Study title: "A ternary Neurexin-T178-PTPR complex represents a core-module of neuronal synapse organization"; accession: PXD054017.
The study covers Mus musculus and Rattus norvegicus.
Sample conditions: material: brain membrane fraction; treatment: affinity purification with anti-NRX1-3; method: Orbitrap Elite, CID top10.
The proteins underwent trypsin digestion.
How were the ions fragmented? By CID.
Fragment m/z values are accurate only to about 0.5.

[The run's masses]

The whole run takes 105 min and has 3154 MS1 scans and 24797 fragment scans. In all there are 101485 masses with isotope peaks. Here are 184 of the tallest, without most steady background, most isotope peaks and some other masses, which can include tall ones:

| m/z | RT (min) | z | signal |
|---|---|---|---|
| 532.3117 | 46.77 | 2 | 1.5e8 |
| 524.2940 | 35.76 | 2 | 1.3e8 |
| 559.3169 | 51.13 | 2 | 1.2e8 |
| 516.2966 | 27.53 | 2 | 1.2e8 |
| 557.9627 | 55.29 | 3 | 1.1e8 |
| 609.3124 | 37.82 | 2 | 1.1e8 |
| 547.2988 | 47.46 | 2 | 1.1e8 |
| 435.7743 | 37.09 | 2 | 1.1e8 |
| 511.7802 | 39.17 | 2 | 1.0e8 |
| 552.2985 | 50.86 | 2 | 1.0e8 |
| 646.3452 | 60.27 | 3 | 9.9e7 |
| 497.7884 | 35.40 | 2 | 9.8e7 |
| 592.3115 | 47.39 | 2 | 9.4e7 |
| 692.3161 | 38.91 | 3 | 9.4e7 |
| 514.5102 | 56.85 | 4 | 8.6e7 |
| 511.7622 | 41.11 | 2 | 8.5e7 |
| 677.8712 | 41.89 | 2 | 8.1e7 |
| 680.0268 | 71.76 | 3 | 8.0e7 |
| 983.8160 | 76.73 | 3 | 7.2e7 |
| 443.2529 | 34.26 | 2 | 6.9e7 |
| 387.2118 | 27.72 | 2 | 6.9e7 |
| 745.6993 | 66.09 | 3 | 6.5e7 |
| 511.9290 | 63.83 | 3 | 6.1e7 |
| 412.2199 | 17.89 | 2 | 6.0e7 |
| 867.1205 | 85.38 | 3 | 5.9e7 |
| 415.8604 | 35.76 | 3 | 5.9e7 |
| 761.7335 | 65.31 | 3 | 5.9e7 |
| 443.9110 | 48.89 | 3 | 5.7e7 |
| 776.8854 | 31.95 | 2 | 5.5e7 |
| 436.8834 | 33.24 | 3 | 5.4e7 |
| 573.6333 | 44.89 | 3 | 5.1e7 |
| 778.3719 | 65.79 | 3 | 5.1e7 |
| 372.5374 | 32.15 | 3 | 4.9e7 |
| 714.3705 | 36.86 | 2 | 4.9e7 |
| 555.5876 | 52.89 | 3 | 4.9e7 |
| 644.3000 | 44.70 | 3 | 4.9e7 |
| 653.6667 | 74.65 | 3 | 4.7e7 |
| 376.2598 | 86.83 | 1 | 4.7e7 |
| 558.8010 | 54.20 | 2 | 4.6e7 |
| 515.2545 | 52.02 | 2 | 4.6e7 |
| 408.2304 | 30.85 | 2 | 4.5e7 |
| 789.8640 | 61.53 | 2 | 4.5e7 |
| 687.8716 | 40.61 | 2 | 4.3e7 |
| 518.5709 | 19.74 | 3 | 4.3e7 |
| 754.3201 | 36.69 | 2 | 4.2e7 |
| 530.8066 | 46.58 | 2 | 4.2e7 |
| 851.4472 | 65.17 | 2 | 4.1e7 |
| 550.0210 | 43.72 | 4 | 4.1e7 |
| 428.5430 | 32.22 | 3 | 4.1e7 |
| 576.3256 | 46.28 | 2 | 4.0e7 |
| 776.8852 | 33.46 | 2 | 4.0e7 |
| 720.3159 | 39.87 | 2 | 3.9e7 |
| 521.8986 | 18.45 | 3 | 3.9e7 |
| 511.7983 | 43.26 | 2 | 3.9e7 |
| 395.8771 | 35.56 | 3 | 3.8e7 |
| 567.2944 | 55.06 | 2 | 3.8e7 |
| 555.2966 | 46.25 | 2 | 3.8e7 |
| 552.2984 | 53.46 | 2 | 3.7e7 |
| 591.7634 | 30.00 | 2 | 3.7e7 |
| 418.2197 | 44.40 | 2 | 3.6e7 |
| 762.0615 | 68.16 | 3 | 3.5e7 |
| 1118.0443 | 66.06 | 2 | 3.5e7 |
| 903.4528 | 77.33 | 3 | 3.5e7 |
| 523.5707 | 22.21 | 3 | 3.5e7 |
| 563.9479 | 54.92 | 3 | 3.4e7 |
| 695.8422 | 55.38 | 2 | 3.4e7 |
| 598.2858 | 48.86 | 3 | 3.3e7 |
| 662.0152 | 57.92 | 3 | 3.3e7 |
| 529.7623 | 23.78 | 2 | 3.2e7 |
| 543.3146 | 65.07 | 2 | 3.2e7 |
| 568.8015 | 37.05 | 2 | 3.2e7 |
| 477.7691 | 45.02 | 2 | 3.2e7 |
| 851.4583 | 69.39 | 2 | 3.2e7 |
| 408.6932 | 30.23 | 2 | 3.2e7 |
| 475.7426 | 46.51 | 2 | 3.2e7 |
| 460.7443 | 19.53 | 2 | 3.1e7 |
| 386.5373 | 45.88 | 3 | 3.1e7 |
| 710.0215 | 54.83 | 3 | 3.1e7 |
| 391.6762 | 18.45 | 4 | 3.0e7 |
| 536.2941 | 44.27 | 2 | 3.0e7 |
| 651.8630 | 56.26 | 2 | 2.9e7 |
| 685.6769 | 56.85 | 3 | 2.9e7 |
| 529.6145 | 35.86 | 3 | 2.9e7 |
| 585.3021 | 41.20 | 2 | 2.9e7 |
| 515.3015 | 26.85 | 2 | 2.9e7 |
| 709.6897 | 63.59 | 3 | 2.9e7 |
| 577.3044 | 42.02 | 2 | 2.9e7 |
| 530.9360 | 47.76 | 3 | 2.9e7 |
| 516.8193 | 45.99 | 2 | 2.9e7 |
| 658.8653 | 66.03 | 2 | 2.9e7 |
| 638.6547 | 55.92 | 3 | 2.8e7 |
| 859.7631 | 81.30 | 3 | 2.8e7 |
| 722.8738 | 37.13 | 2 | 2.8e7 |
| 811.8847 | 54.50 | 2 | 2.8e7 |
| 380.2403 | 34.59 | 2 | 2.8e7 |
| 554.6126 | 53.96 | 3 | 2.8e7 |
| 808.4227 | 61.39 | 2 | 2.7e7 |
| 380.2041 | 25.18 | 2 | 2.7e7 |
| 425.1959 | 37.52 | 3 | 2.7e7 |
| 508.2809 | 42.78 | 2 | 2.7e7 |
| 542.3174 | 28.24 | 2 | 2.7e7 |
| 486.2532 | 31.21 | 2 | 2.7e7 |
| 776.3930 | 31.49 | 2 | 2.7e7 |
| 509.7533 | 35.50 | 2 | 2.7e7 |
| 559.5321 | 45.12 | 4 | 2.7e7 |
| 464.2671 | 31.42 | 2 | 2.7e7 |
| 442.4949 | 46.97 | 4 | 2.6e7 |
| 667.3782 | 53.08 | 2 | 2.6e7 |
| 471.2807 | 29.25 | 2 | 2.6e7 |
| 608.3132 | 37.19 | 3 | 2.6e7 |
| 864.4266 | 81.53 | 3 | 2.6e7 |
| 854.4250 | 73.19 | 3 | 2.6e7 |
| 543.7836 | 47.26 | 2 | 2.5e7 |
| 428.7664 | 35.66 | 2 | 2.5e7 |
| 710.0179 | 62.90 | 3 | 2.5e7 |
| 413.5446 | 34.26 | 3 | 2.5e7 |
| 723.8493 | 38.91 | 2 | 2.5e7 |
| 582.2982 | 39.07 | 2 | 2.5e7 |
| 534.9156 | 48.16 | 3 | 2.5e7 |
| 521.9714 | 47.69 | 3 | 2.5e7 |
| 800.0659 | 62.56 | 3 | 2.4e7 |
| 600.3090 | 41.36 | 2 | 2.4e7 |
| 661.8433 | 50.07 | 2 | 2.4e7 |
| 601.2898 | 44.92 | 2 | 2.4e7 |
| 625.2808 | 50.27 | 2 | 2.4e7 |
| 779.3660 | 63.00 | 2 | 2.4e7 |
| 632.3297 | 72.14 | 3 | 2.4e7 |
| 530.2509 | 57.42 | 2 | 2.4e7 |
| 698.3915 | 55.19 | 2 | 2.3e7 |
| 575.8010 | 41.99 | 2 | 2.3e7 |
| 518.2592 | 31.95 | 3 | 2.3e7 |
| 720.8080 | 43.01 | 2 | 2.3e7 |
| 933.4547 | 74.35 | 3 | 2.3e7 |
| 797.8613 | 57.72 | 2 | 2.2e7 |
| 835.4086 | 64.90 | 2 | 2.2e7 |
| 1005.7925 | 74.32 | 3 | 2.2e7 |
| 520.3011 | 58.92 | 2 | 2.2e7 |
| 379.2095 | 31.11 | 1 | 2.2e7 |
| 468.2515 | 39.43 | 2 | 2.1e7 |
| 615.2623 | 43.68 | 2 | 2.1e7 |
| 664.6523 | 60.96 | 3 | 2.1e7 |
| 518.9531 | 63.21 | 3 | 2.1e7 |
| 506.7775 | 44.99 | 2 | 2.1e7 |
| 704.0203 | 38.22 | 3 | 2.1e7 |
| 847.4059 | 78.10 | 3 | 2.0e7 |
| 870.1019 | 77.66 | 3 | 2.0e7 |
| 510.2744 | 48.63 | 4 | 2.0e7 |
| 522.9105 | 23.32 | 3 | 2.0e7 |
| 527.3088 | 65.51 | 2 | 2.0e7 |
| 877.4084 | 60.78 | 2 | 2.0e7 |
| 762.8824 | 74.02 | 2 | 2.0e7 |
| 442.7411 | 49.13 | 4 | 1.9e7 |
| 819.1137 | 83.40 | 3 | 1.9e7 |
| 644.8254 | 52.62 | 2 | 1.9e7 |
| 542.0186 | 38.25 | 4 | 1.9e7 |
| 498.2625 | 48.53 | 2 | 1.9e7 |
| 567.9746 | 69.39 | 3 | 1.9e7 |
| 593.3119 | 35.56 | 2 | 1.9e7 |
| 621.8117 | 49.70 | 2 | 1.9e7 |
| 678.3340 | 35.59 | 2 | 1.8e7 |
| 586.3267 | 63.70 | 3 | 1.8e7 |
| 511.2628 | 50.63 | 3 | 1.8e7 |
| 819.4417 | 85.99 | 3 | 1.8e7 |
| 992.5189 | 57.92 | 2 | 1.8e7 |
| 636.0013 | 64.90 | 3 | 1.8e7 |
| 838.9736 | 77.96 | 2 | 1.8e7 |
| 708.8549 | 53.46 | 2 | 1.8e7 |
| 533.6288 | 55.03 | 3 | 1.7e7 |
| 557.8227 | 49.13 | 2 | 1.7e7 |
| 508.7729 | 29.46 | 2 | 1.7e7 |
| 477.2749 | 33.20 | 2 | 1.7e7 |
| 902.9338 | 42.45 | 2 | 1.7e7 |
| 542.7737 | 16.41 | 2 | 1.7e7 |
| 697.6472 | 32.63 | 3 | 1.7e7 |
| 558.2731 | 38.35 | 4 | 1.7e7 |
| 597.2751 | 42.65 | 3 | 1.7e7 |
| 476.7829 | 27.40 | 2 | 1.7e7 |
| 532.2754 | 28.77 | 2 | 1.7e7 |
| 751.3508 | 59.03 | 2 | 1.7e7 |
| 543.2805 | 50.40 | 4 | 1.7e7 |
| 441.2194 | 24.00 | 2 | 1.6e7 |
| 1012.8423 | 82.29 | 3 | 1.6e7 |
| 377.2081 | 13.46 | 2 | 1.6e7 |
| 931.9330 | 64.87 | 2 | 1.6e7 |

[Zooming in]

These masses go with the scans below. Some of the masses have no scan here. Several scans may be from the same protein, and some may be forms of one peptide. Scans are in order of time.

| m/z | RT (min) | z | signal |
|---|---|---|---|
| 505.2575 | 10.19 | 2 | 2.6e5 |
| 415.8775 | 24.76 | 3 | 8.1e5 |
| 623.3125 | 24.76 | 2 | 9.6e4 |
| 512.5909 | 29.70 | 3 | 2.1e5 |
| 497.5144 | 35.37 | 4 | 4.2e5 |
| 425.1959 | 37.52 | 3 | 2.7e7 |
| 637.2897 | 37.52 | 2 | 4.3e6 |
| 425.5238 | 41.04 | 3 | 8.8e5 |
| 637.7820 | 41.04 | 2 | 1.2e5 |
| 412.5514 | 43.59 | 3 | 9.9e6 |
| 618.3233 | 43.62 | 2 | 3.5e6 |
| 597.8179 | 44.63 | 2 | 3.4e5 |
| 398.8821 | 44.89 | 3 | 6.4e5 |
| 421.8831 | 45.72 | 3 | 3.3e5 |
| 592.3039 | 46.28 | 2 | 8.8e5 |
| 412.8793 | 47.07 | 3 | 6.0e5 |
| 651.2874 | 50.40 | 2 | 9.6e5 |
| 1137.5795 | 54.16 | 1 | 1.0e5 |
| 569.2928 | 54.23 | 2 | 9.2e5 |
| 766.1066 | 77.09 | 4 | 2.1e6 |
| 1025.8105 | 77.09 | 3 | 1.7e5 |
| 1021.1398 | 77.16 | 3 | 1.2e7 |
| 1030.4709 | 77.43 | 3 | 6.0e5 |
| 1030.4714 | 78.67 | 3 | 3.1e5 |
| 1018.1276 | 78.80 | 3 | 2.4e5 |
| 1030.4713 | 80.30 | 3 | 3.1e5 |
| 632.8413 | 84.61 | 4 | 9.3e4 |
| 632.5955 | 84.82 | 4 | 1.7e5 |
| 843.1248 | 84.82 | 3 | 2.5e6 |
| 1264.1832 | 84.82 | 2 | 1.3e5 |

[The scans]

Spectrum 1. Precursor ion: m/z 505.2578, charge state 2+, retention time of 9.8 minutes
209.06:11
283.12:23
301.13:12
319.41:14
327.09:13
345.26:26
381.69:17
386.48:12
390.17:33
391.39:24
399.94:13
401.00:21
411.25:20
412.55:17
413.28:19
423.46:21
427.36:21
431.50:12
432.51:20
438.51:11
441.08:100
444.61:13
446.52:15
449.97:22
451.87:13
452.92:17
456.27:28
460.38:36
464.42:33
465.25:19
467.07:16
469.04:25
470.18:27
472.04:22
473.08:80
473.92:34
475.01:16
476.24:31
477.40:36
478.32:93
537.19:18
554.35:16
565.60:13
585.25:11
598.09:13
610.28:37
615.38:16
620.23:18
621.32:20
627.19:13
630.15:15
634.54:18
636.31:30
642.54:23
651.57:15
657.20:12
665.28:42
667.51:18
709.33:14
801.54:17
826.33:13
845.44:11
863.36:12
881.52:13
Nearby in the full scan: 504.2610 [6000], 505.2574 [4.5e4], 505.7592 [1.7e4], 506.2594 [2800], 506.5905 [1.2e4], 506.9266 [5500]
Identified fragments: 345.26 y3; 473.08 y4; 610.28 y5; 709.33 y6; 881.52 y8; 441.08 y8++; 301.13 b4; 537.19 b6; 665.28 b7; 863.36 b9; 456.27 y4-NH3; 283.12 b4-H2O; 845.44 b9-H2O; 473.92 y4 isotope
Candidate sequences: {"GAGDVHQPTK": 0.99}

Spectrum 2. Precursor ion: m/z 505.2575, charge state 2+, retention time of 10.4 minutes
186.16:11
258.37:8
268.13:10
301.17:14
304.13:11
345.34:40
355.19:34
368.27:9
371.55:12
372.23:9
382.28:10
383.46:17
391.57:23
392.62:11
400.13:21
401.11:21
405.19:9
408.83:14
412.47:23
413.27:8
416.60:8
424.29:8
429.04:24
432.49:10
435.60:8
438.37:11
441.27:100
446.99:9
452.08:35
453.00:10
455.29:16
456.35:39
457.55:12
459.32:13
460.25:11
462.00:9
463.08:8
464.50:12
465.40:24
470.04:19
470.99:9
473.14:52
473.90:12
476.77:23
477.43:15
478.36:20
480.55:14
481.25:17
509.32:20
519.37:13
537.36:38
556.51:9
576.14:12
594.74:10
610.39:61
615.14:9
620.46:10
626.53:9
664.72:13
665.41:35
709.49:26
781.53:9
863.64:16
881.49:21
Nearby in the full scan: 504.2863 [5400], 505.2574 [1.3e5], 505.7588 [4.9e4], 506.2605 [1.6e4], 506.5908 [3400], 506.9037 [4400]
Same precursor as scan 1. Shared peaks include that scan's b4, b6, b7, y3, y5, y6, y8 and y8++.
Identified fragments: 345.34 y3; 610.39 y5; 709.49 y6; 355.19 y6++; 881.49 y8; 441.27 y8++; 186.16 b3; 301.17 b4; 537.36 b6; 665.41 b7; 456.35 y4-NH3; 382.28 b5-H2O; 519.37 b6-H2O
Candidate sequences: {"GAGDVHQPTK": 0.99}

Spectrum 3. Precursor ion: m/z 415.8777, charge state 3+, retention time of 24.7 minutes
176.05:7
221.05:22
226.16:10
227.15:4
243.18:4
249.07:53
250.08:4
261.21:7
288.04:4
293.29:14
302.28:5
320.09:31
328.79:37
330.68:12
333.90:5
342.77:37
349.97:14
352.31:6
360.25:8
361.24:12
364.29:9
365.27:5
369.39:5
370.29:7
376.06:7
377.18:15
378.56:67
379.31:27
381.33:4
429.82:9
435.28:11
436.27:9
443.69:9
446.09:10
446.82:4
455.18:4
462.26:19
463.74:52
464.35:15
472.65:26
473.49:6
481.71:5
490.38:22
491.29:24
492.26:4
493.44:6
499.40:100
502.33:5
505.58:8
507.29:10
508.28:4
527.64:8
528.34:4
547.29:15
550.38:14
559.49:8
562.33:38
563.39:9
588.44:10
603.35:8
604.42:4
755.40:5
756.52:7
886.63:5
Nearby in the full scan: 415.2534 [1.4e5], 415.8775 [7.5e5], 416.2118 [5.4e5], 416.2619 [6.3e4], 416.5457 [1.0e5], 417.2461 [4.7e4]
Identified fragments: 261.21 y2; 360.25 y3; 491.29 y4; 562.33 y5; 756.52 y7; 463.74 y9++; 499.40 y10++; 249.07 b2; 320.09 b3; 377.18 b4; 547.29 b6; 342.77 b7++; 755.40 b8; 443.69 b9++; 493.44 b10++; 550.38 b11++; 243.18 y2-H2O; 221.05 a2; 462.26 a5; 378.56 b8++ or y7++; 490.38 b5 or y10-H2O++; 492.26 y4 isotope; 563.39 y5 isotope
Candidate sequences: {"(-17.03)-QHAGIGHAMVNK": 0.99}

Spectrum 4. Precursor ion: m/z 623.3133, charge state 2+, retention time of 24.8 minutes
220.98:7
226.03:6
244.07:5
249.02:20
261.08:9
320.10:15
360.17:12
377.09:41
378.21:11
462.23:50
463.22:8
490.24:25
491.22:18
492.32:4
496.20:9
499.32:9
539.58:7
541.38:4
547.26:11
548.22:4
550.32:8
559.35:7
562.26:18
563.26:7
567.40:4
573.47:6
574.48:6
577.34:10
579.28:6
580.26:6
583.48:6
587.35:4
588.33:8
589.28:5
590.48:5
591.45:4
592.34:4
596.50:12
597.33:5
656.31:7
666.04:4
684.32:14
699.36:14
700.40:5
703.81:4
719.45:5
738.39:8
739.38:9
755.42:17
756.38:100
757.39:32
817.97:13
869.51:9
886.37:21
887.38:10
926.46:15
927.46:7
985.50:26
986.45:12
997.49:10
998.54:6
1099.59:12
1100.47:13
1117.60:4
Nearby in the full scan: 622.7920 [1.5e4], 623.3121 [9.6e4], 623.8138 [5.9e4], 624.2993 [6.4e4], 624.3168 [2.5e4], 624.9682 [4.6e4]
Same neutral mass as scan 3, in a different charge state and at about the same time. Shared peaks include that scan's b8, b11++, y2, y3, y4, y5, y7 and y10++.
Identified fragments: 261.08 y2; 360.17 y3; 491.22 y4; 562.26 y5; 699.36 y6; 756.38 y7; 869.51 y8; 926.46 y9; 997.49 y10; 499.32 y10++; 249.02 b2; 320.10 b3; 377.09 b4; 490.24 b5; 547.26 b6; 684.32 b7; 755.42 b8; 886.37 b9; 985.50 b10; 1099.59 b11; 550.32 b11++; 244.07 y2-NH3; 739.38 y7-NH3; 1117.60 y11-NH3; 220.98 a2; 462.23 a5; 656.31 a7; 378.21 b4 isotope; 492.32 y4 isotope; 548.22 b6 isotope; 563.26 y5 isotope; 700.40 y6 isotope; 757.39 y7 isotope; 887.38 b9 isotope; 927.46 y9 isotope; 986.45 b10 isotope; 998.54 y10 isotope
Candidate sequences: {"(-17.03)-QHAGIGHAMVNK": 0.99}

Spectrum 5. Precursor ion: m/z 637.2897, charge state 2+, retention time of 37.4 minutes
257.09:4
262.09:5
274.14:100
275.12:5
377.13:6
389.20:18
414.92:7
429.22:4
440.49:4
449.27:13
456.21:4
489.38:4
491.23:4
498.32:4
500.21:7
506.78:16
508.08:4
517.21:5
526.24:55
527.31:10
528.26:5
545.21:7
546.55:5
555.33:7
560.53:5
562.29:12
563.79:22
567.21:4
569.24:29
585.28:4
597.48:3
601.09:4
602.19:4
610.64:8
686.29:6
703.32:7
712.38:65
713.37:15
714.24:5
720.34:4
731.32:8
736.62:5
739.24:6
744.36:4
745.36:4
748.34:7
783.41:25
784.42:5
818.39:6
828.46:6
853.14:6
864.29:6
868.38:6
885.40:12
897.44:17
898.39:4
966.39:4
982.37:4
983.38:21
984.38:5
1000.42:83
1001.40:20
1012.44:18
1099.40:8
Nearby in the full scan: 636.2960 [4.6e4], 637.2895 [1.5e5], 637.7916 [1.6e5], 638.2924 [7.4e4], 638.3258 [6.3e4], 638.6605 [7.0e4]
Identified fragments: 274.14 y2; 389.20 y3; 526.24 y4; 712.38 y5; 783.41 y6; 897.44 y7; 449.27 y7++; 1012.44 y8; 506.78 y8++; 563.79 y9++; 262.09 b2; 377.13 b3; 491.23 b4; 562.29 b5; 748.34 b6; 885.40 b7; 1000.42 b8; 1099.40 b9; 257.09 y2-NH3; 545.21 b5-NH3; 731.32 b6-NH3; 868.38 b7-NH3; 982.37 b8-H2O; 983.38 b8-NH3; 720.34 a6; 527.31 y4 isotope; 713.37 y5 isotope; 784.42 y6 isotope; 898.39 y7 isotope; 984.38 b8-NH3 isotope; 1001.40 b8 isotope
Candidate sequences: {"FNDNAWHDVR": 0.99}

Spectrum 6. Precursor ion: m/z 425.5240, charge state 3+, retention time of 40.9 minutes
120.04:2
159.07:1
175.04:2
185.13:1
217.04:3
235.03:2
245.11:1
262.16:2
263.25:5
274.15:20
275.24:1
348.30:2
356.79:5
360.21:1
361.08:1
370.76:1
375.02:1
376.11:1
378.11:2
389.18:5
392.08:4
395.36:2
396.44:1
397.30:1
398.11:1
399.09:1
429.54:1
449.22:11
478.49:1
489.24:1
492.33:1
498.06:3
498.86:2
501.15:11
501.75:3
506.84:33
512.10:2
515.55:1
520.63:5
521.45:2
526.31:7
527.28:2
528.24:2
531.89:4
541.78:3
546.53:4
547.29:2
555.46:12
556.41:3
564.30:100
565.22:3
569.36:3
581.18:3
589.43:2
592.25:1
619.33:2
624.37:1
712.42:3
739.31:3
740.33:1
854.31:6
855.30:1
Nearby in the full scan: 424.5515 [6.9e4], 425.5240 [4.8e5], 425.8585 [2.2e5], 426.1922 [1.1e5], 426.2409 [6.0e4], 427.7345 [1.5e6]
Against scan 5, this peptide measures about 0.99 Da heavier. Shared peaks include that scan's y2, y3, y4, y5, y7++ and y8++.
Identified fragments: 274.15 y2; 389.18 y3; 526.31 y4; 712.42 y5; 356.79 y5++; 449.22 y7++; 506.84 y8++; 564.30 y9++; 263.25 b2; 501.15 b8++; 555.46 y9-H2O++; 541.78 b9-H2O++; 527.28 y4 isotope
Candidate sequences: {"FN(+0.98)DNAWHDVR": 0.95}

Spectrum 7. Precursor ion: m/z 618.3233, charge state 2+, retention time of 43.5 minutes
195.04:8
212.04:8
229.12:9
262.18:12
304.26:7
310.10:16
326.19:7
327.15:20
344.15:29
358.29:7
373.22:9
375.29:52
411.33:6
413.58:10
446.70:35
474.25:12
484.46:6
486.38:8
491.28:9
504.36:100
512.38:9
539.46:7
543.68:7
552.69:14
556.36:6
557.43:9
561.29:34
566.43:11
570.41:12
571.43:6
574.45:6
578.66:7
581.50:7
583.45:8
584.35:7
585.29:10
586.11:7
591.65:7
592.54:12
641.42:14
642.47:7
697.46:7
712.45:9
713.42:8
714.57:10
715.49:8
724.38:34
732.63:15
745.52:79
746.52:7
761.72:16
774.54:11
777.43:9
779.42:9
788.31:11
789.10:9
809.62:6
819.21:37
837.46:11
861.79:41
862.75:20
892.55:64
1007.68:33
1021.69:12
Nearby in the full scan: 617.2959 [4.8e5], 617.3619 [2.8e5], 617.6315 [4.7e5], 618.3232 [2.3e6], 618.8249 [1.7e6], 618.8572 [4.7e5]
Identified fragments: 262.18 y2; 375.29 y3; 504.36 y4; 745.52 y6; 373.22 y6++; 892.55 y7; 446.70 y7++; 1007.68 y8; 561.29 y9++; 229.12 b2; 344.15 b3; 491.28 b4; 358.29 y3-NH3; 486.38 y4-H2O; 212.04 b2-NH3; 326.19 b3-H2O; 327.15 b3-NH3; 474.25 b4-NH3; 746.52 y6 isotope
Candidate sequences: {"NNDFKLELSR": 0.99}

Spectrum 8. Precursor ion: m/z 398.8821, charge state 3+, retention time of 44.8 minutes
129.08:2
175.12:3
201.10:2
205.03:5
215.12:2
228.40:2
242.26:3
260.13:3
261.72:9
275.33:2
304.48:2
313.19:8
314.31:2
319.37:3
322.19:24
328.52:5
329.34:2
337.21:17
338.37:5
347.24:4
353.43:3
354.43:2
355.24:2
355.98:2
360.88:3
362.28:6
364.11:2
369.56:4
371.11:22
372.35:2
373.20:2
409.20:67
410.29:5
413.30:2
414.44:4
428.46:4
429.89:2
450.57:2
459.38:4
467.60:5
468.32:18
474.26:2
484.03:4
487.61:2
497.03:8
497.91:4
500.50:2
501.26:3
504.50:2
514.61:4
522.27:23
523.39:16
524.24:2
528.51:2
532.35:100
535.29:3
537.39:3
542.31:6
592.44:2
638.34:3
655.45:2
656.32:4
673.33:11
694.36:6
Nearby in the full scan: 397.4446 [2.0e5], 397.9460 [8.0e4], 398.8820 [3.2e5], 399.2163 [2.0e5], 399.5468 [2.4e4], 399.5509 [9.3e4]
Identified fragments: 175.12 y1; 322.19 y2; 409.20 y3; 522.27 y4; 261.72 y4++; 694.36 y6; 468.32 y8++; 532.35 y9++; 260.13 b2; 373.20 b3; 501.26 b4; 673.33 b6; 337.21 b6++; 410.29 y3 isotope
Candidate sequences: {"MKLQGDLSFR": 0.99}

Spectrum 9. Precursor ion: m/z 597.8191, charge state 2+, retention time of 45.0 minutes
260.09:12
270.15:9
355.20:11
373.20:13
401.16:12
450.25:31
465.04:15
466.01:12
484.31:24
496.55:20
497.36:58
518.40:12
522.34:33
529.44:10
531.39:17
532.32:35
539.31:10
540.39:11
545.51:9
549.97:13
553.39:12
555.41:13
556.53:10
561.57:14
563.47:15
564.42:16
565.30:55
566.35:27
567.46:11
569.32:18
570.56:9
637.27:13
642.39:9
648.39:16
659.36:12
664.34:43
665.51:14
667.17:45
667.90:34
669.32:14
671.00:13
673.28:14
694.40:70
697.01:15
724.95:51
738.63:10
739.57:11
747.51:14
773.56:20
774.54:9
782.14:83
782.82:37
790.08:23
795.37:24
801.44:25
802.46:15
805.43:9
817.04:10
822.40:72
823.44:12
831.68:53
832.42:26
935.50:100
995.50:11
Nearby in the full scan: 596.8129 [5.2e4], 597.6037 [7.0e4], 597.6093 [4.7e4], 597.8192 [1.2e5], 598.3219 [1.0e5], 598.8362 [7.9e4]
The same neutral mass as scan 8, in a different charge state and at about the same time. Shared peaks include scan 8's b2, b3, b6, y4, y6 and y9++.
Identified fragments: 522.34 y4; 637.27 y5; 694.40 y6; 822.40 y7; 935.50 y8; 532.32 y9++; 260.09 b2; 373.20 b3; 673.28 b6; 805.43 y7-NH3; 355.20 b3-H2O; 484.31 b4-NH3; 540.39 b5-H2O; 823.44 y7 isotope
Candidate sequences: {"MKLQGDLSFR": 0.99}

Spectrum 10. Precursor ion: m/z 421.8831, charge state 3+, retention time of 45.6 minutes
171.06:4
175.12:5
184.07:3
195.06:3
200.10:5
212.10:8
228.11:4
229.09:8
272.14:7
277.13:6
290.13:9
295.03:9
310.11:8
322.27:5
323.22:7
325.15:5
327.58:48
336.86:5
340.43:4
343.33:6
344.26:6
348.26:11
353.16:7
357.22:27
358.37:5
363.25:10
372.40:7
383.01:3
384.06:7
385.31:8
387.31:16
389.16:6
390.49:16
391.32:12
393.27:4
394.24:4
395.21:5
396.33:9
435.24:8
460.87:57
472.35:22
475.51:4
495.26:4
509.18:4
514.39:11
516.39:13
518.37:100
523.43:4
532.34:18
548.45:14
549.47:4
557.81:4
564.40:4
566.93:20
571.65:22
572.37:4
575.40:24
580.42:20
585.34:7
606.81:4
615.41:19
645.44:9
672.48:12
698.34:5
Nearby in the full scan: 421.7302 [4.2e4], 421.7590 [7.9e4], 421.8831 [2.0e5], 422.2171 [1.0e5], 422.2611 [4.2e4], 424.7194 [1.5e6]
Compared with scan 7, the neutral mass is about 28.00 Da heavier. Recurring here: scan 7's b2 and b3. Moved by the same mass, divided by the ion's charge: scan 7's y2 to 290.13, y4 to 532.34, y6++ to 387.31, y7++ to 460.87, y9++ to 575.40.
Identified fragments: 175.12 y1; 290.13 y2; 532.34 y4; 645.44 y5; 387.31 y6++; 460.87 y7++; 518.37 y8++; 575.40 y9++; 229.09 b2; 344.26 b3; 310.11 b5++; 385.31 y3-H2O; 514.39 y4-H2O; 212.10 b2-NH3
Candidate sequences: {"NNDFKLELS(+27.99)R": 0.90}

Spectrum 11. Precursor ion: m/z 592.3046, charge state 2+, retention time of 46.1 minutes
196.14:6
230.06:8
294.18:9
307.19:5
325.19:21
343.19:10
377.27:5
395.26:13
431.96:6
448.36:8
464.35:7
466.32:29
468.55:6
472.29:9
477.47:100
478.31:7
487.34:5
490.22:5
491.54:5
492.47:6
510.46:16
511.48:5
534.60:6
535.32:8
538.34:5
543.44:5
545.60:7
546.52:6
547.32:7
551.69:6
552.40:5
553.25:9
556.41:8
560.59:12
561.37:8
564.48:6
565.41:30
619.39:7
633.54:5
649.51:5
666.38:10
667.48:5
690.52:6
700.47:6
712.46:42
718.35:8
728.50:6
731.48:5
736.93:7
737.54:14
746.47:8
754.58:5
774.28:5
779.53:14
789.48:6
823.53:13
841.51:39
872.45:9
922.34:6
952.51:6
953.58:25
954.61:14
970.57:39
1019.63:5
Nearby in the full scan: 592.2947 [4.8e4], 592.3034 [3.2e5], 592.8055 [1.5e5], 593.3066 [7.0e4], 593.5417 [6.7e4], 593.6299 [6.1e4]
Identified fragments: 294.18 y2; 395.26 y3; 466.32 y4; 565.41 y5; 712.46 y6; 841.51 y7; 970.57 y8; 343.19 b3; 472.29 b4; 619.39 b5; 718.35 b6; 789.48 b7; 377.27 y3-H2O; 448.36 y4-H2O; 547.32 y5-H2O; 823.53 y7-H2O; 952.51 y8-H2O; 953.58 y8-NH3; 196.14 b2-H2O; 325.19 b3-H2O; 700.47 b6-H2O; 872.45 b8-H2O; 1019.63 b9-H2O; 954.61 y8-NH3 isotope
Candidate sequences: {"GK(+27.99)EEFVATFK": 0.45, "(+27.99)-GKEEFVATFK": 0.45}
Localization is not certain.

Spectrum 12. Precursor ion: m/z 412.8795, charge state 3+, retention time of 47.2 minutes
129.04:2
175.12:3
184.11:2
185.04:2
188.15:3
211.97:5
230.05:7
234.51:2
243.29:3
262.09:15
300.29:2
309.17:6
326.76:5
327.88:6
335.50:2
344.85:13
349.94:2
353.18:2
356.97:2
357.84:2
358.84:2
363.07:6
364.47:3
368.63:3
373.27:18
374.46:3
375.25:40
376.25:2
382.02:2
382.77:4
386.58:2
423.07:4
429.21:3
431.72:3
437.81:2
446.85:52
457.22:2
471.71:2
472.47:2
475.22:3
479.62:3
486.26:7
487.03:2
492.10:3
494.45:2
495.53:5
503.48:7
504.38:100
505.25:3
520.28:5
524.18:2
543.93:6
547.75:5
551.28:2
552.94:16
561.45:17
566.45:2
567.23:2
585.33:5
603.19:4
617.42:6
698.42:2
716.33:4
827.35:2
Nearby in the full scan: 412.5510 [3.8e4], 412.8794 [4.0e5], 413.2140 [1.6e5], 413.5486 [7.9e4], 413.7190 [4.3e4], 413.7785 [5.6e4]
Against scan 7, this peptide measures about 0.98 Da heavier. Recurring here: that scan's y2, y3, y6++, y7++ and y9++.
Identified fragments: 175.12 y1; 262.09 y2; 375.25 y3; 617.42 y5; 309.17 y5++; 373.27 y6++; 446.85 y7++; 561.45 y9++; 230.05 b2; 344.85 b3; 492.10 b4; 431.72 b7++; 486.26 y4-H2O; 504.38 y4 or y8++; 376.25 y3 isotope
Candidate sequences: {"N(+0.98)NDFKLELSR": 0.50, "NN(+0.98)DFKLELSR": 0.45}
Localization is not certain.

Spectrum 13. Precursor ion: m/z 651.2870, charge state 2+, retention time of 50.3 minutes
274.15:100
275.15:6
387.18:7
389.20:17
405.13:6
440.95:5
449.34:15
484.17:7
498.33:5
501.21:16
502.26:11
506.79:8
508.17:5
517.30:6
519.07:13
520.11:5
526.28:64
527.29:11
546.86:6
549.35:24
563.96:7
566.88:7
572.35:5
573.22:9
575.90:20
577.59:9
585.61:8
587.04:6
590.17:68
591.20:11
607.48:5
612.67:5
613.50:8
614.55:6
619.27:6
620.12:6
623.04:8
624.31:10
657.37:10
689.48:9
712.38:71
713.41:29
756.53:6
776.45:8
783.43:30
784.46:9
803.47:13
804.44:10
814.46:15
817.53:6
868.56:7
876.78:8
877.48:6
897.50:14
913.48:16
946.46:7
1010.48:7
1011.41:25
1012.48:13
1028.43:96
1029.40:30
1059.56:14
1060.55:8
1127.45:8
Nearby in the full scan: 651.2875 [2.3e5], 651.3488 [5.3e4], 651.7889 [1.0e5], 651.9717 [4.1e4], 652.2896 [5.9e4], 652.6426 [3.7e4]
Relative to scan 5, the neutral mass is about 27.99 Da heavier. Recurring here: that scan's y4, y5, y6, y7, y7++, y8, y8++ and y9++. Shifted by that mass: scan 5's b3 to 405.13, b4 to 519.07, b5 to 590.17, b6 to 776.45, b7 to 913.48.
Identified fragments: 274.15 y2; 389.20 y3; 526.28 y4; 712.38 y5; 783.43 y6; 897.50 y7; 449.34 y7++; 1012.48 y8; 506.79 y8++; 563.96 y9++; 405.13 b3; 519.07 b4; 590.17 b5; 776.45 b6; 913.48 b7; 1028.43 b8; 1127.45 b9; 387.18 b3-H2O; 501.21 b4-H2O; 572.35 b5-H2O; 573.22 b5-NH3; 1010.48 b8-H2O; 1011.41 b8-NH3; 520.11 b4 isotope; 527.29 y4 isotope; 591.20 b5 isotope; 713.41 y5 isotope; 784.46 y6 isotope; 1029.40 b8 isotope
Candidate sequences: {"(+27.99)-FNDNAWHDVR": 0.85, "anything else": 0.15}

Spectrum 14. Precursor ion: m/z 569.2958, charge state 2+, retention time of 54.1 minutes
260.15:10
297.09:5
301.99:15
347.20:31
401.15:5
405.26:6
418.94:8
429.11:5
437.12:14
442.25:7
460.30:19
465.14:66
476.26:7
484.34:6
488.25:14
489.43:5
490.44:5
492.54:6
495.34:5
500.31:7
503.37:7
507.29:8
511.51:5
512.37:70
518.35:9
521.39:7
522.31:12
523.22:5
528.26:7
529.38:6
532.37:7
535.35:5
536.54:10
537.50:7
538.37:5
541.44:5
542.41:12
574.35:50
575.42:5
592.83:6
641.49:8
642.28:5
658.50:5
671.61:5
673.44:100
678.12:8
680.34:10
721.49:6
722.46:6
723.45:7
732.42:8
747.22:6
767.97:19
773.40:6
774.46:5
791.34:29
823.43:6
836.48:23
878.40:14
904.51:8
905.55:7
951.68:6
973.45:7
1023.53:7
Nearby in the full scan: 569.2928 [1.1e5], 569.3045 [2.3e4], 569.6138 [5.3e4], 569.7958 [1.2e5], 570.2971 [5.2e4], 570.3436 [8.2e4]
Identified fragments: 260.15 y2; 347.20 y3; 460.30 y4; 574.35 y5; 673.44 y6; 836.48 y7; 418.94 y7++; 476.26 y8++; 301.99 b3; 465.14 b4; 678.12 b6; 791.34 b7; 878.40 b8; 442.25 y4-H2O; 773.40 b7-H2O; 973.45 b9-H2O; 437.12 a4; 575.42 y5 isotope
Candidate sequences: {"(+27.99)-SADYVNLSLK": 0.85, "S(+27.99)ADYVNLSLK": 0.05}
Localization is not certain.

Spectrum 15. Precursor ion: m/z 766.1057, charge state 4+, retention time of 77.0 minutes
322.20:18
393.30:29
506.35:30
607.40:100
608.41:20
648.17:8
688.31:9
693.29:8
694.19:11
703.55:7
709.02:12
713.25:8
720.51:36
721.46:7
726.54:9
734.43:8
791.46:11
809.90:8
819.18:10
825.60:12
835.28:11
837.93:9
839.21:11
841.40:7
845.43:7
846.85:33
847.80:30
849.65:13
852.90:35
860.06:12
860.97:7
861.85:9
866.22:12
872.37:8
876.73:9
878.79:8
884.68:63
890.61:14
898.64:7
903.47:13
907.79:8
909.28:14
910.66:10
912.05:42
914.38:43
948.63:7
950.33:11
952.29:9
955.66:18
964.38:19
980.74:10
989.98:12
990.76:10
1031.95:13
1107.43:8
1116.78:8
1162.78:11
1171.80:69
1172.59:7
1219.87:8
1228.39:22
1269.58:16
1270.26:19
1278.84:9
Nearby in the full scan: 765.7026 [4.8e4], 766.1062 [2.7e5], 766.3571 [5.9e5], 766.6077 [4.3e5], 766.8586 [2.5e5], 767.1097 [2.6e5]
Identified fragments: 322.20 y2; 393.30 y3; 506.35 y4; 607.40 y5; 720.51 y6; 849.65 y7; 846.85 y15++; 872.37 y22+++; 791.46 b13++; 912.05 b15++; 955.66 b16++; 1171.80 b20++; 1228.39 b21++; 1278.84 b22++; 703.55 y6-NH3; 989.98 b17-H2O++; 1269.58 b22-H2O++; 964.38 y24+++ or y8; 608.41 y5 isotope; 721.46 y6 isotope
Candidate sequences: {"GNEFFC(+57.02)YDLSHNPIQSSTDEITLAFR": 0.99}

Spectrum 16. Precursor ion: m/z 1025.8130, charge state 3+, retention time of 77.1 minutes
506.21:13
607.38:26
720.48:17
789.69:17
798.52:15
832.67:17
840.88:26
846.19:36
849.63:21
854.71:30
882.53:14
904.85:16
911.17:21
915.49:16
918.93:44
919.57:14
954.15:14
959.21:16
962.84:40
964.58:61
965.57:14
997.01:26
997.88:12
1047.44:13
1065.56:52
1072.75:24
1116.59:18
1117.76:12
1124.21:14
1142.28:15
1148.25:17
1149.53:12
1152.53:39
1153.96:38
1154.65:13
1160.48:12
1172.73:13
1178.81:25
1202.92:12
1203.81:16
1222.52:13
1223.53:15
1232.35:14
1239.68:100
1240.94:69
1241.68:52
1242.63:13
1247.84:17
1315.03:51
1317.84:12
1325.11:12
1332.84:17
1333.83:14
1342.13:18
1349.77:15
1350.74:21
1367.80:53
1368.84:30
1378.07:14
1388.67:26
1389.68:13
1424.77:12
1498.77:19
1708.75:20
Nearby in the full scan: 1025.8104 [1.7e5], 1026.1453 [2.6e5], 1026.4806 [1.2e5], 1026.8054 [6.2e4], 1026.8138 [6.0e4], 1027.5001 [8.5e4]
Compared with scan 15, the neutral mass is about 14.02 Da heavier. Recurring here: that scan's y4, y5, y6 and y7. Shifted by that mass, divided by the ion's charge: scan 15's b13++ to 798.52, b15++ to 918.93, b16++ to 962.84, b20++ to 1178.81.
Identified fragments: 506.21 y4; 607.38 y5; 720.48 y6; 849.63 y7; 964.58 y8; 1065.56 y9; 1152.53 y10; 1239.68 y11; 1367.80 y12; 1072.75 y19++; 1153.96 y20++; 1240.94 y21++; 1315.03 y22++; 1047.44 b8; 1160.48 b9; 1498.77 b12; 798.52 b13++; 1708.75 b14; 854.71 b14++; 918.93 b15++; 962.84 b16++; 1178.81 b20++; 1342.13 b23++; 1378.07 b24++; 1349.77 y12-H2O; 1350.74 y12-NH3; 997.01 b17-H2O++; 846.19 b14-H2O++ or y15++; 965.57 y8 isotope; 1368.84 y12 isotope
Candidate sequences: {"GNEFFC(+71.04)YDLSHNPIQSSTDEITLAFR": 0.90}

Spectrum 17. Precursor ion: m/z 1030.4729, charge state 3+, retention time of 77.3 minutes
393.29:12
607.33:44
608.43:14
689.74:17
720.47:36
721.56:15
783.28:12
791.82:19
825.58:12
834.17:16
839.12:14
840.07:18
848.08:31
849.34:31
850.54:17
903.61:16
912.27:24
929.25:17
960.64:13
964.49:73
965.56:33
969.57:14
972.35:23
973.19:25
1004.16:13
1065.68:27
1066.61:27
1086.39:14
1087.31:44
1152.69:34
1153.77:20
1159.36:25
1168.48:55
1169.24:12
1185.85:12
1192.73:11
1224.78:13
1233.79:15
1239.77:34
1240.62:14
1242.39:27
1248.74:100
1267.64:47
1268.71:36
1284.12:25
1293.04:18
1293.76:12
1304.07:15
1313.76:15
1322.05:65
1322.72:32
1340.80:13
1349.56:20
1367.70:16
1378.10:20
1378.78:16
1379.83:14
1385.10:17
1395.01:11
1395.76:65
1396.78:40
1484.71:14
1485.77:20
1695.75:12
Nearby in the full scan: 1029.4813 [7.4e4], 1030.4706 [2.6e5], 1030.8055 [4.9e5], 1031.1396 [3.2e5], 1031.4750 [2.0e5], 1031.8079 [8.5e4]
Against scan 15, the neutral mass is about 28.00 Da heavier. The peaks in common include that scan's b13++, b15++, y3, y5, y6 and y7. Moved by the same mass, divided by the ion's charge: scan 15's b16++ to 969.57, b20++ to 1185.85, b21++ to 1242.39, b22++ to 1293.04.
Identified fragments: 393.29 y3; 607.33 y5; 720.47 y6; 849.34 y7; 964.49 y8; 1065.68 y9; 1152.69 y10; 1267.64 y11; 1395.76 y12; 929.25 y16++; 972.35 y17++; 1086.39 y19++; 1168.48 y20++; 1322.05 y22++; 1395.01 y23++; 1484.71 b12; 791.82 b13++; 848.08 b14++; 912.27 b15++; 969.57 b16++; 1185.85 b20++; 1242.39 b21++; 1293.04 b22++; 1349.56 b23++; 1385.10 b24++; 839.12 b14-H2O++; 960.64 b16-H2O++; 1004.16 b17-H2O++; 608.43 y5 isotope; 721.56 y6 isotope; 965.56 y8 isotope; 1153.77 y10 isotope; 1268.71 y11 isotope; 1396.78 y12 isotope
Candidate sequences: {"GNEFFC(+57.02)YDLSHNPIQS(+27.99)STDEITLAFR": 0.85, "anything else": 0.15}

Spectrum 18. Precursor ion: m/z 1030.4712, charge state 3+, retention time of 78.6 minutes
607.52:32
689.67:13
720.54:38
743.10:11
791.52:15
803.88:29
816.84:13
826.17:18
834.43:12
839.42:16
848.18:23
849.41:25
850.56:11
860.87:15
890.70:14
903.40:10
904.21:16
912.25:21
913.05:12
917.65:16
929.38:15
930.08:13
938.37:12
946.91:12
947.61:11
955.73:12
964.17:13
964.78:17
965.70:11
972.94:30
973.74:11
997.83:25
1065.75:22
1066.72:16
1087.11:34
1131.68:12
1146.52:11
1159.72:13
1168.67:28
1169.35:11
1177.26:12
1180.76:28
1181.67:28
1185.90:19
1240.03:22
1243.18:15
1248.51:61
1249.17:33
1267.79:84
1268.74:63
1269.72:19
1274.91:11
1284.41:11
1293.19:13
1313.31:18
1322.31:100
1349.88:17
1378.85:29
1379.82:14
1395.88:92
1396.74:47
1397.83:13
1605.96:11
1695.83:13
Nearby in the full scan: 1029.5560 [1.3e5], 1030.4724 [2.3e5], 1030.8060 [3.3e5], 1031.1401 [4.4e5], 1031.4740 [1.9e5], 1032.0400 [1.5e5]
The same precursor as scan 17. A modification may sit on another residue here, which would move the fragments between the two sites. Shared peaks include that scan's b20++, y5, y6, y8, y9, y11, y12 and y16++.
Identified fragments: 607.52 y5; 720.54 y6; 964.78 y8; 1065.75 y9; 1180.76 y10; 1267.79 y11; 1395.88 y12; 1605.96 y14; 803.88 y14++; 860.87 y15++; 929.38 y16++; 972.94 y17++; 1248.51 y21++; 1146.52 b9; 743.10 b12++; 791.52 b13++; 848.18 b14++; 912.25 b15++; 955.73 b16++; 1185.90 b20++; 947.61 y8-NH3; 965.70 y8 isotope; 1066.72 y9 isotope; 1268.74 y11 isotope; 1396.74 y12 isotope
Candidate sequences: {"GNEFFC(+57.02)YDLSHNPIQSS(+27.99)TDEITLAFR": 0.75, "GNEFFC(+57.02)YDLSHNPIQSST(+27.99)DEITLAFR": 0.05, "GNEFFC(+57.02)YDLSHNPIQS(+27.99)STDEITLAFR": 0.05}
Localization is not certain.

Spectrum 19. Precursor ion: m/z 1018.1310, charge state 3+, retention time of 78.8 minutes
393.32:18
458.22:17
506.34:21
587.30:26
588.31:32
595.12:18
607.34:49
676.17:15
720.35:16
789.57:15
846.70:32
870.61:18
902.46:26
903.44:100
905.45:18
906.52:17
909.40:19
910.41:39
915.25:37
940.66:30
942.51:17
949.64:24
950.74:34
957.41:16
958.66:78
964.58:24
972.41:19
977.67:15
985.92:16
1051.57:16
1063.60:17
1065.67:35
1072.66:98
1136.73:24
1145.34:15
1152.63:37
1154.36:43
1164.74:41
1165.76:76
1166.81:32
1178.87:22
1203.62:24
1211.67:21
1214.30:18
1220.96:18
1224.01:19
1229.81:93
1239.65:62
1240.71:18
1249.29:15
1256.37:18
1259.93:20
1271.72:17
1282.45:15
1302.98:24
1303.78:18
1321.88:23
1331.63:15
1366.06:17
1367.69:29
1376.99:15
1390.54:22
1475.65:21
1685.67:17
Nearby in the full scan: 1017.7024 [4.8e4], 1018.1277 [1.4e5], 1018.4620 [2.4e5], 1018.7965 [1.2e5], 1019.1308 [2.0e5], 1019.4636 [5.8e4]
Against scan 15, this peptide measures about 9.02 Da lighter. Shared peaks include that scan's y3, y4, y5, y6 and y15++. Shifted by that mass, divided by the ion's charge: scan 15's b16++ to 950.74, b21++ to 1224.01.
Identified fragments: 393.32 y3; 506.34 y4; 607.34 y5; 720.35 y6; 964.58 y8; 1065.67 y9; 1152.63 y10; 1239.65 y11; 1367.69 y12; 789.57 y14++; 846.70 y15++; 915.25 y16++; 958.66 y17++; 1072.66 y19++; 1154.36 y20++; 1229.81 y21++; 1302.98 y22++; 1376.99 y23++; 909.40 b7; 1475.65 b12; 1685.67 b14; 950.74 b16++; 1224.01 b21++; 1366.06 b24++; 949.64 y17-H2O++; 1063.60 y19-H2O++; 1240.71 y11 isotope
Candidate sequences: {"GNEFFC(+47.98)YDLSHNPIQSSTDEITLAFR": 0.90}

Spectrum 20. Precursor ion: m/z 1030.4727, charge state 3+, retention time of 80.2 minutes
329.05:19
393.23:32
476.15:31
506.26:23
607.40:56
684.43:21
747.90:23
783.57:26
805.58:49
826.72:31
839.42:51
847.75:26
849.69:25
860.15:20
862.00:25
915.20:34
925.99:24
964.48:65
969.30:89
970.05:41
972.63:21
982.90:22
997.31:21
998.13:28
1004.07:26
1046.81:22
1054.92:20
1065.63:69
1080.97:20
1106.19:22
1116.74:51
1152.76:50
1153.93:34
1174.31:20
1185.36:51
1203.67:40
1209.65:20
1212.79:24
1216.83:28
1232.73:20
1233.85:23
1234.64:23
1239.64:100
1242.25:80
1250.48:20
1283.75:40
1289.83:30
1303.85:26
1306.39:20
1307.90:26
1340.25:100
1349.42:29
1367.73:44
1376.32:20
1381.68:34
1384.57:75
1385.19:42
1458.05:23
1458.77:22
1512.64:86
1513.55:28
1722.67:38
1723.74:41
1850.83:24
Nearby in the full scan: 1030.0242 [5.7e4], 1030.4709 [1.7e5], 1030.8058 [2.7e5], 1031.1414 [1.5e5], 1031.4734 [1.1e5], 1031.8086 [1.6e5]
Same precursor as scan 17, but 3 min later. A modification may sit on another residue here, which would move the fragments between the two sites. The peaks in common include that scan's b21++, b23++, y3, y5, y7, y8, y9 and y10.
Identified fragments: 393.23 y3; 506.26 y4; 607.40 y5; 849.69 y7; 964.48 y8; 1065.63 y9; 1152.76 y10; 1239.64 y11; 1367.73 y12; 684.43 y12++; 915.20 y16++; 1307.90 y22++; 329.05 b3; 476.15 b4; 1512.64 b12; 805.58 b13++; 1722.67 b14; 862.00 b14++; 1850.83 b15; 925.99 b15++; 969.30 b16++; 1185.36 b20++; 1242.25 b21++; 1349.42 b23++; 1384.57 b24++; 1458.05 b25++; 1004.07 b17-H2O++; 1283.75 b22-H2O++; 1340.25 b23-H2O++; 1153.93 y10 isotope; 1513.55 b12 isotope; 1723.74 b14 isotope
Candidate sequences: {"(+27.99)-GNEFFC(+57.02)YDLSHNPIQSSTDEITLAFR": 0.85, "anything else": 0.15}

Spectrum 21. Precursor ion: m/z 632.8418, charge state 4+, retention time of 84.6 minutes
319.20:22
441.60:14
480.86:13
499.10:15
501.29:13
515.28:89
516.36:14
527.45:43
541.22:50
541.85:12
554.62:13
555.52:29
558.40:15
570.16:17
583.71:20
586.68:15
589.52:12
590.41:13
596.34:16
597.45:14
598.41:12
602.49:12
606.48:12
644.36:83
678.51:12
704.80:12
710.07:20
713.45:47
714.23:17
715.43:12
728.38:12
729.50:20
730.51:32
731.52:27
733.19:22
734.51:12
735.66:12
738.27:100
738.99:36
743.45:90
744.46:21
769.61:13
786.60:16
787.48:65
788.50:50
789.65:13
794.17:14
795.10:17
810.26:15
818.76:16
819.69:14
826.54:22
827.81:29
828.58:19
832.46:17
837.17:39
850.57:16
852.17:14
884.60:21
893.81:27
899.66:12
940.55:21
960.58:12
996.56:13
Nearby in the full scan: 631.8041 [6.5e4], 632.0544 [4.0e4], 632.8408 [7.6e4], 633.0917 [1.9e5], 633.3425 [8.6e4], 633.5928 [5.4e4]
Identified fragments: 319.20 y3; 515.28 y5; 644.36 y6; 743.45 y7; 602.49 y11++; 710.07 y14++; 738.27 y15++; 795.10 y16++; 852.17 y17++; 501.29 b5; 713.45 b7; 826.54 b8; 940.55 b9; 527.45 b10++; 837.17 b17++; 893.81 b18++; 596.34 b6-H2O; 516.36 y5 isotope; 744.46 y7 isotope
Candidate sequences: {"SGAVWLVINLGSGAFEALVEPVN(+0.98)GK": 0.85, "anything else": 0.15}

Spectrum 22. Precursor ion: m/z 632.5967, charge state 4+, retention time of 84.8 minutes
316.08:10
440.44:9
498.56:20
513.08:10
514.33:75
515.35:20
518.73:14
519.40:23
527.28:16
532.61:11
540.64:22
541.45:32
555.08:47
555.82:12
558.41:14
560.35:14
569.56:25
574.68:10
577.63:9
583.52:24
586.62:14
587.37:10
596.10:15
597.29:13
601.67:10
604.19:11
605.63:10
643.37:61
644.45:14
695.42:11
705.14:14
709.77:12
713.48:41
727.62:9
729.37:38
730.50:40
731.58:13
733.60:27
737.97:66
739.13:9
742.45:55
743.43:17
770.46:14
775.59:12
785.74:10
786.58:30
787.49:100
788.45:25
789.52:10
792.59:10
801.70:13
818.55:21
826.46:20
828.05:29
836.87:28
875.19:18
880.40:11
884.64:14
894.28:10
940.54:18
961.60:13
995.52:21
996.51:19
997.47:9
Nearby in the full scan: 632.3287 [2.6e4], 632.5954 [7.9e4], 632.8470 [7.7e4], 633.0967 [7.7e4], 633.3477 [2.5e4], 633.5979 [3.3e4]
Compared with scan 21, this peptide measures about 0.98 Da lighter. Recurring here: scan 21's b7, b8, b9, b17++ and y15++.
Identified fragments: 514.33 y5; 643.37 y6; 742.45 y7; 737.97 y15++; 713.48 b7; 826.46 b8; 940.54 b9; 801.70 b16++; 836.87 b17++; 695.42 b7-H2O; 515.35 y5 isotope; 644.45 y6 isotope; 743.43 y7 isotope
Candidate sequences: {"SGAVWLVINLGSGAFEALVEPVNGK": 0.90}

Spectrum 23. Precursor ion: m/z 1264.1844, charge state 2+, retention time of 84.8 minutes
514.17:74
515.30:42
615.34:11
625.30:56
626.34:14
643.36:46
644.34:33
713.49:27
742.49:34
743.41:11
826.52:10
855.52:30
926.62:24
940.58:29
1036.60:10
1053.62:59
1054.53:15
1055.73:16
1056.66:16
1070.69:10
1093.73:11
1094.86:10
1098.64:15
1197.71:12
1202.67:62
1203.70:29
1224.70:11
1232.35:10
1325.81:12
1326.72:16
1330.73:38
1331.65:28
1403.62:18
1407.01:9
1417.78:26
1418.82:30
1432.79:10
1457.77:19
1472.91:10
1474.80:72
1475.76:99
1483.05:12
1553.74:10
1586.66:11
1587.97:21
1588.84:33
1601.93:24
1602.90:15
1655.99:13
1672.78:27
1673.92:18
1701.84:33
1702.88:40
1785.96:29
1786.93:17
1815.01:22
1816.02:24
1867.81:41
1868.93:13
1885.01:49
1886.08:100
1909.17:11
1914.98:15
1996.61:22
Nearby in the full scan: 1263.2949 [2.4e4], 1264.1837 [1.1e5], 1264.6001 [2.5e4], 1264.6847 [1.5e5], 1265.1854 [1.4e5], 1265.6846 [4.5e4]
The same neutral mass as scan 22, in a different charge state and at about the same time. Shared peaks include scan 22's b7, b8, b9, y5, y6 and y7.
Identified fragments: 514.17 y5; 643.36 y6; 742.49 y7; 855.52 y8; 926.62 y9; 1055.73 y10; 1202.67 y11; 1330.73 y13; 1417.78 y14; 1474.80 y15; 1587.97 y16; 1701.84 y17; 1815.01 y18; 713.49 b7; 826.52 b8; 940.58 b9; 1053.62 b10; 1197.71 b12; 1325.81 b14; 1472.91 b15; 1601.93 b16; 1672.78 b17; 1785.96 b18; 1885.01 b19; 1457.77 y15-NH3; 1036.60 b10-NH3; 1093.73 b11-NH3; 743.41 y7 isotope; 1054.53 b10 isotope; 1203.70 y11 isotope; 1331.65 y13 isotope; 1602.90 b16 isotope; 1673.92 b17 isotope; 1702.88 y17 isotope; 1786.93 b18 isotope; 1816.02 y18 isotope
Candidate sequences: {"SGAVWLVINLGSGAFEALVEPVNGK": 0.99}

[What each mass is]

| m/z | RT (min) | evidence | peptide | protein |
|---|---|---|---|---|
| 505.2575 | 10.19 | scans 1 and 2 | GAGDVHQPTK | Nrxn2 |
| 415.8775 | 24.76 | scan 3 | (-17.03)-QHAGIGHAMVNK | Nrxn2 |
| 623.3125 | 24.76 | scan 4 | (-17.03)-QHAGIGHAMVNK | Nrxn2 |
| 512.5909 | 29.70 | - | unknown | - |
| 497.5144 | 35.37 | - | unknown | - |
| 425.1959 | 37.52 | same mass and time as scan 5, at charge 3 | FNDNAWHDVR | Nrxn2 |
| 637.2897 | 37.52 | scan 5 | FNDNAWHDVR | Nrxn2 |
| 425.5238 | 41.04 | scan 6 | FN(+0.98)DNAWHDVR | Nrxn2 |
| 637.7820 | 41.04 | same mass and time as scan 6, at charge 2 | FN(+0.98)DNAWHDVR | Nrxn2 |
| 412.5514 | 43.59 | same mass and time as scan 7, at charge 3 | NNDFKLELSR | Nrxn2 |
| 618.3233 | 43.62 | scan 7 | NNDFKLELSR | Nrxn2 |
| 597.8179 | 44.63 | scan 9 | MKLQGDLSFR | Nrxn2 |
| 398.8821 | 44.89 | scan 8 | MKLQGDLSFR | Nrxn2 |
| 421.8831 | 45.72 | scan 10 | NNDFKLELS(+27.99)R | Nrxn2 |
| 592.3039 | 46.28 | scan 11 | GK(+27.99)EEFVATFK (site uncertain) | Nrxn2 |
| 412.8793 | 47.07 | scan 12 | N(+0.98)NDFKLELSR (site uncertain) | Nrxn2 |
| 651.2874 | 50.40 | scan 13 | (+27.99)-FNDNAWHDVR | Nrxn2 |
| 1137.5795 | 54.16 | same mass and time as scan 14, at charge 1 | (+27.99)-SADYVNLSLK (site uncertain) | Nrxn2 |
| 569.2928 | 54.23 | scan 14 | (+27.99)-SADYVNLSLK (site uncertain) | Nrxn2 |
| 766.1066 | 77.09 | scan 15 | GNEFFC(+57.02)YDLSHNPIQSSTDEITLAFR | Nrxn2 |
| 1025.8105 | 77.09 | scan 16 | GNEFFC(+71.04)YDLSHNPIQSSTDEITLAFR | Nrxn2 |
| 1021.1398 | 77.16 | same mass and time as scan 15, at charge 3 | GNEFFC(+57.02)YDLSHNPIQSSTDEITLAFR | Nrxn2 |
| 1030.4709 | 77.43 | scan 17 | GNEFFC(+57.02)YDLSHNPIQS(+27.99)STDEITLAFR | Nrxn2 |
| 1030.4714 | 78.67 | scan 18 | GNEFFC(+57.02)YDLSHNPIQSS(+27.99)TDEITLAFR (site uncertain) | Nrxn2 |
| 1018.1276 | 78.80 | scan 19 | GNEFFC(+47.98)YDLSHNPIQSSTDEITLAFR | Nrxn2 |
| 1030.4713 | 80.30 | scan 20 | (+27.99)-GNEFFC(+57.02)YDLSHNPIQSSTDEITLAFR | Nrxn2 |
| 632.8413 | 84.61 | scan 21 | SGAVWLVINLGSGAFEALVEPVN(+0.98)GK | Nrxn2 |
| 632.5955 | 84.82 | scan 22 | SGAVWLVINLGSGAFEALVEPVNGK | Nrxn2 |
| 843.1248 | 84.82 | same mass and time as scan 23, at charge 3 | SGAVWLVINLGSGAFEALVEPVNGK | Nrxn2 |
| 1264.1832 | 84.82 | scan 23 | SGAVWLVINLGSGAFEALVEPVNGK | Nrxn2 |

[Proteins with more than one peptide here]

- Scans 1, 2, 3, 4, 5, 6, 7, 8, 9, 10, 11, 12, 13, 14, 15, 16, 17, 18, 19, 20, 21, 22 and 23: 9 peptides of Neurexin-2 (Nrxn2, E9Q7X7). These scans cover residues 274-319, 333-377, 384-395, 458-467 and 476-485 of its 1710 residues.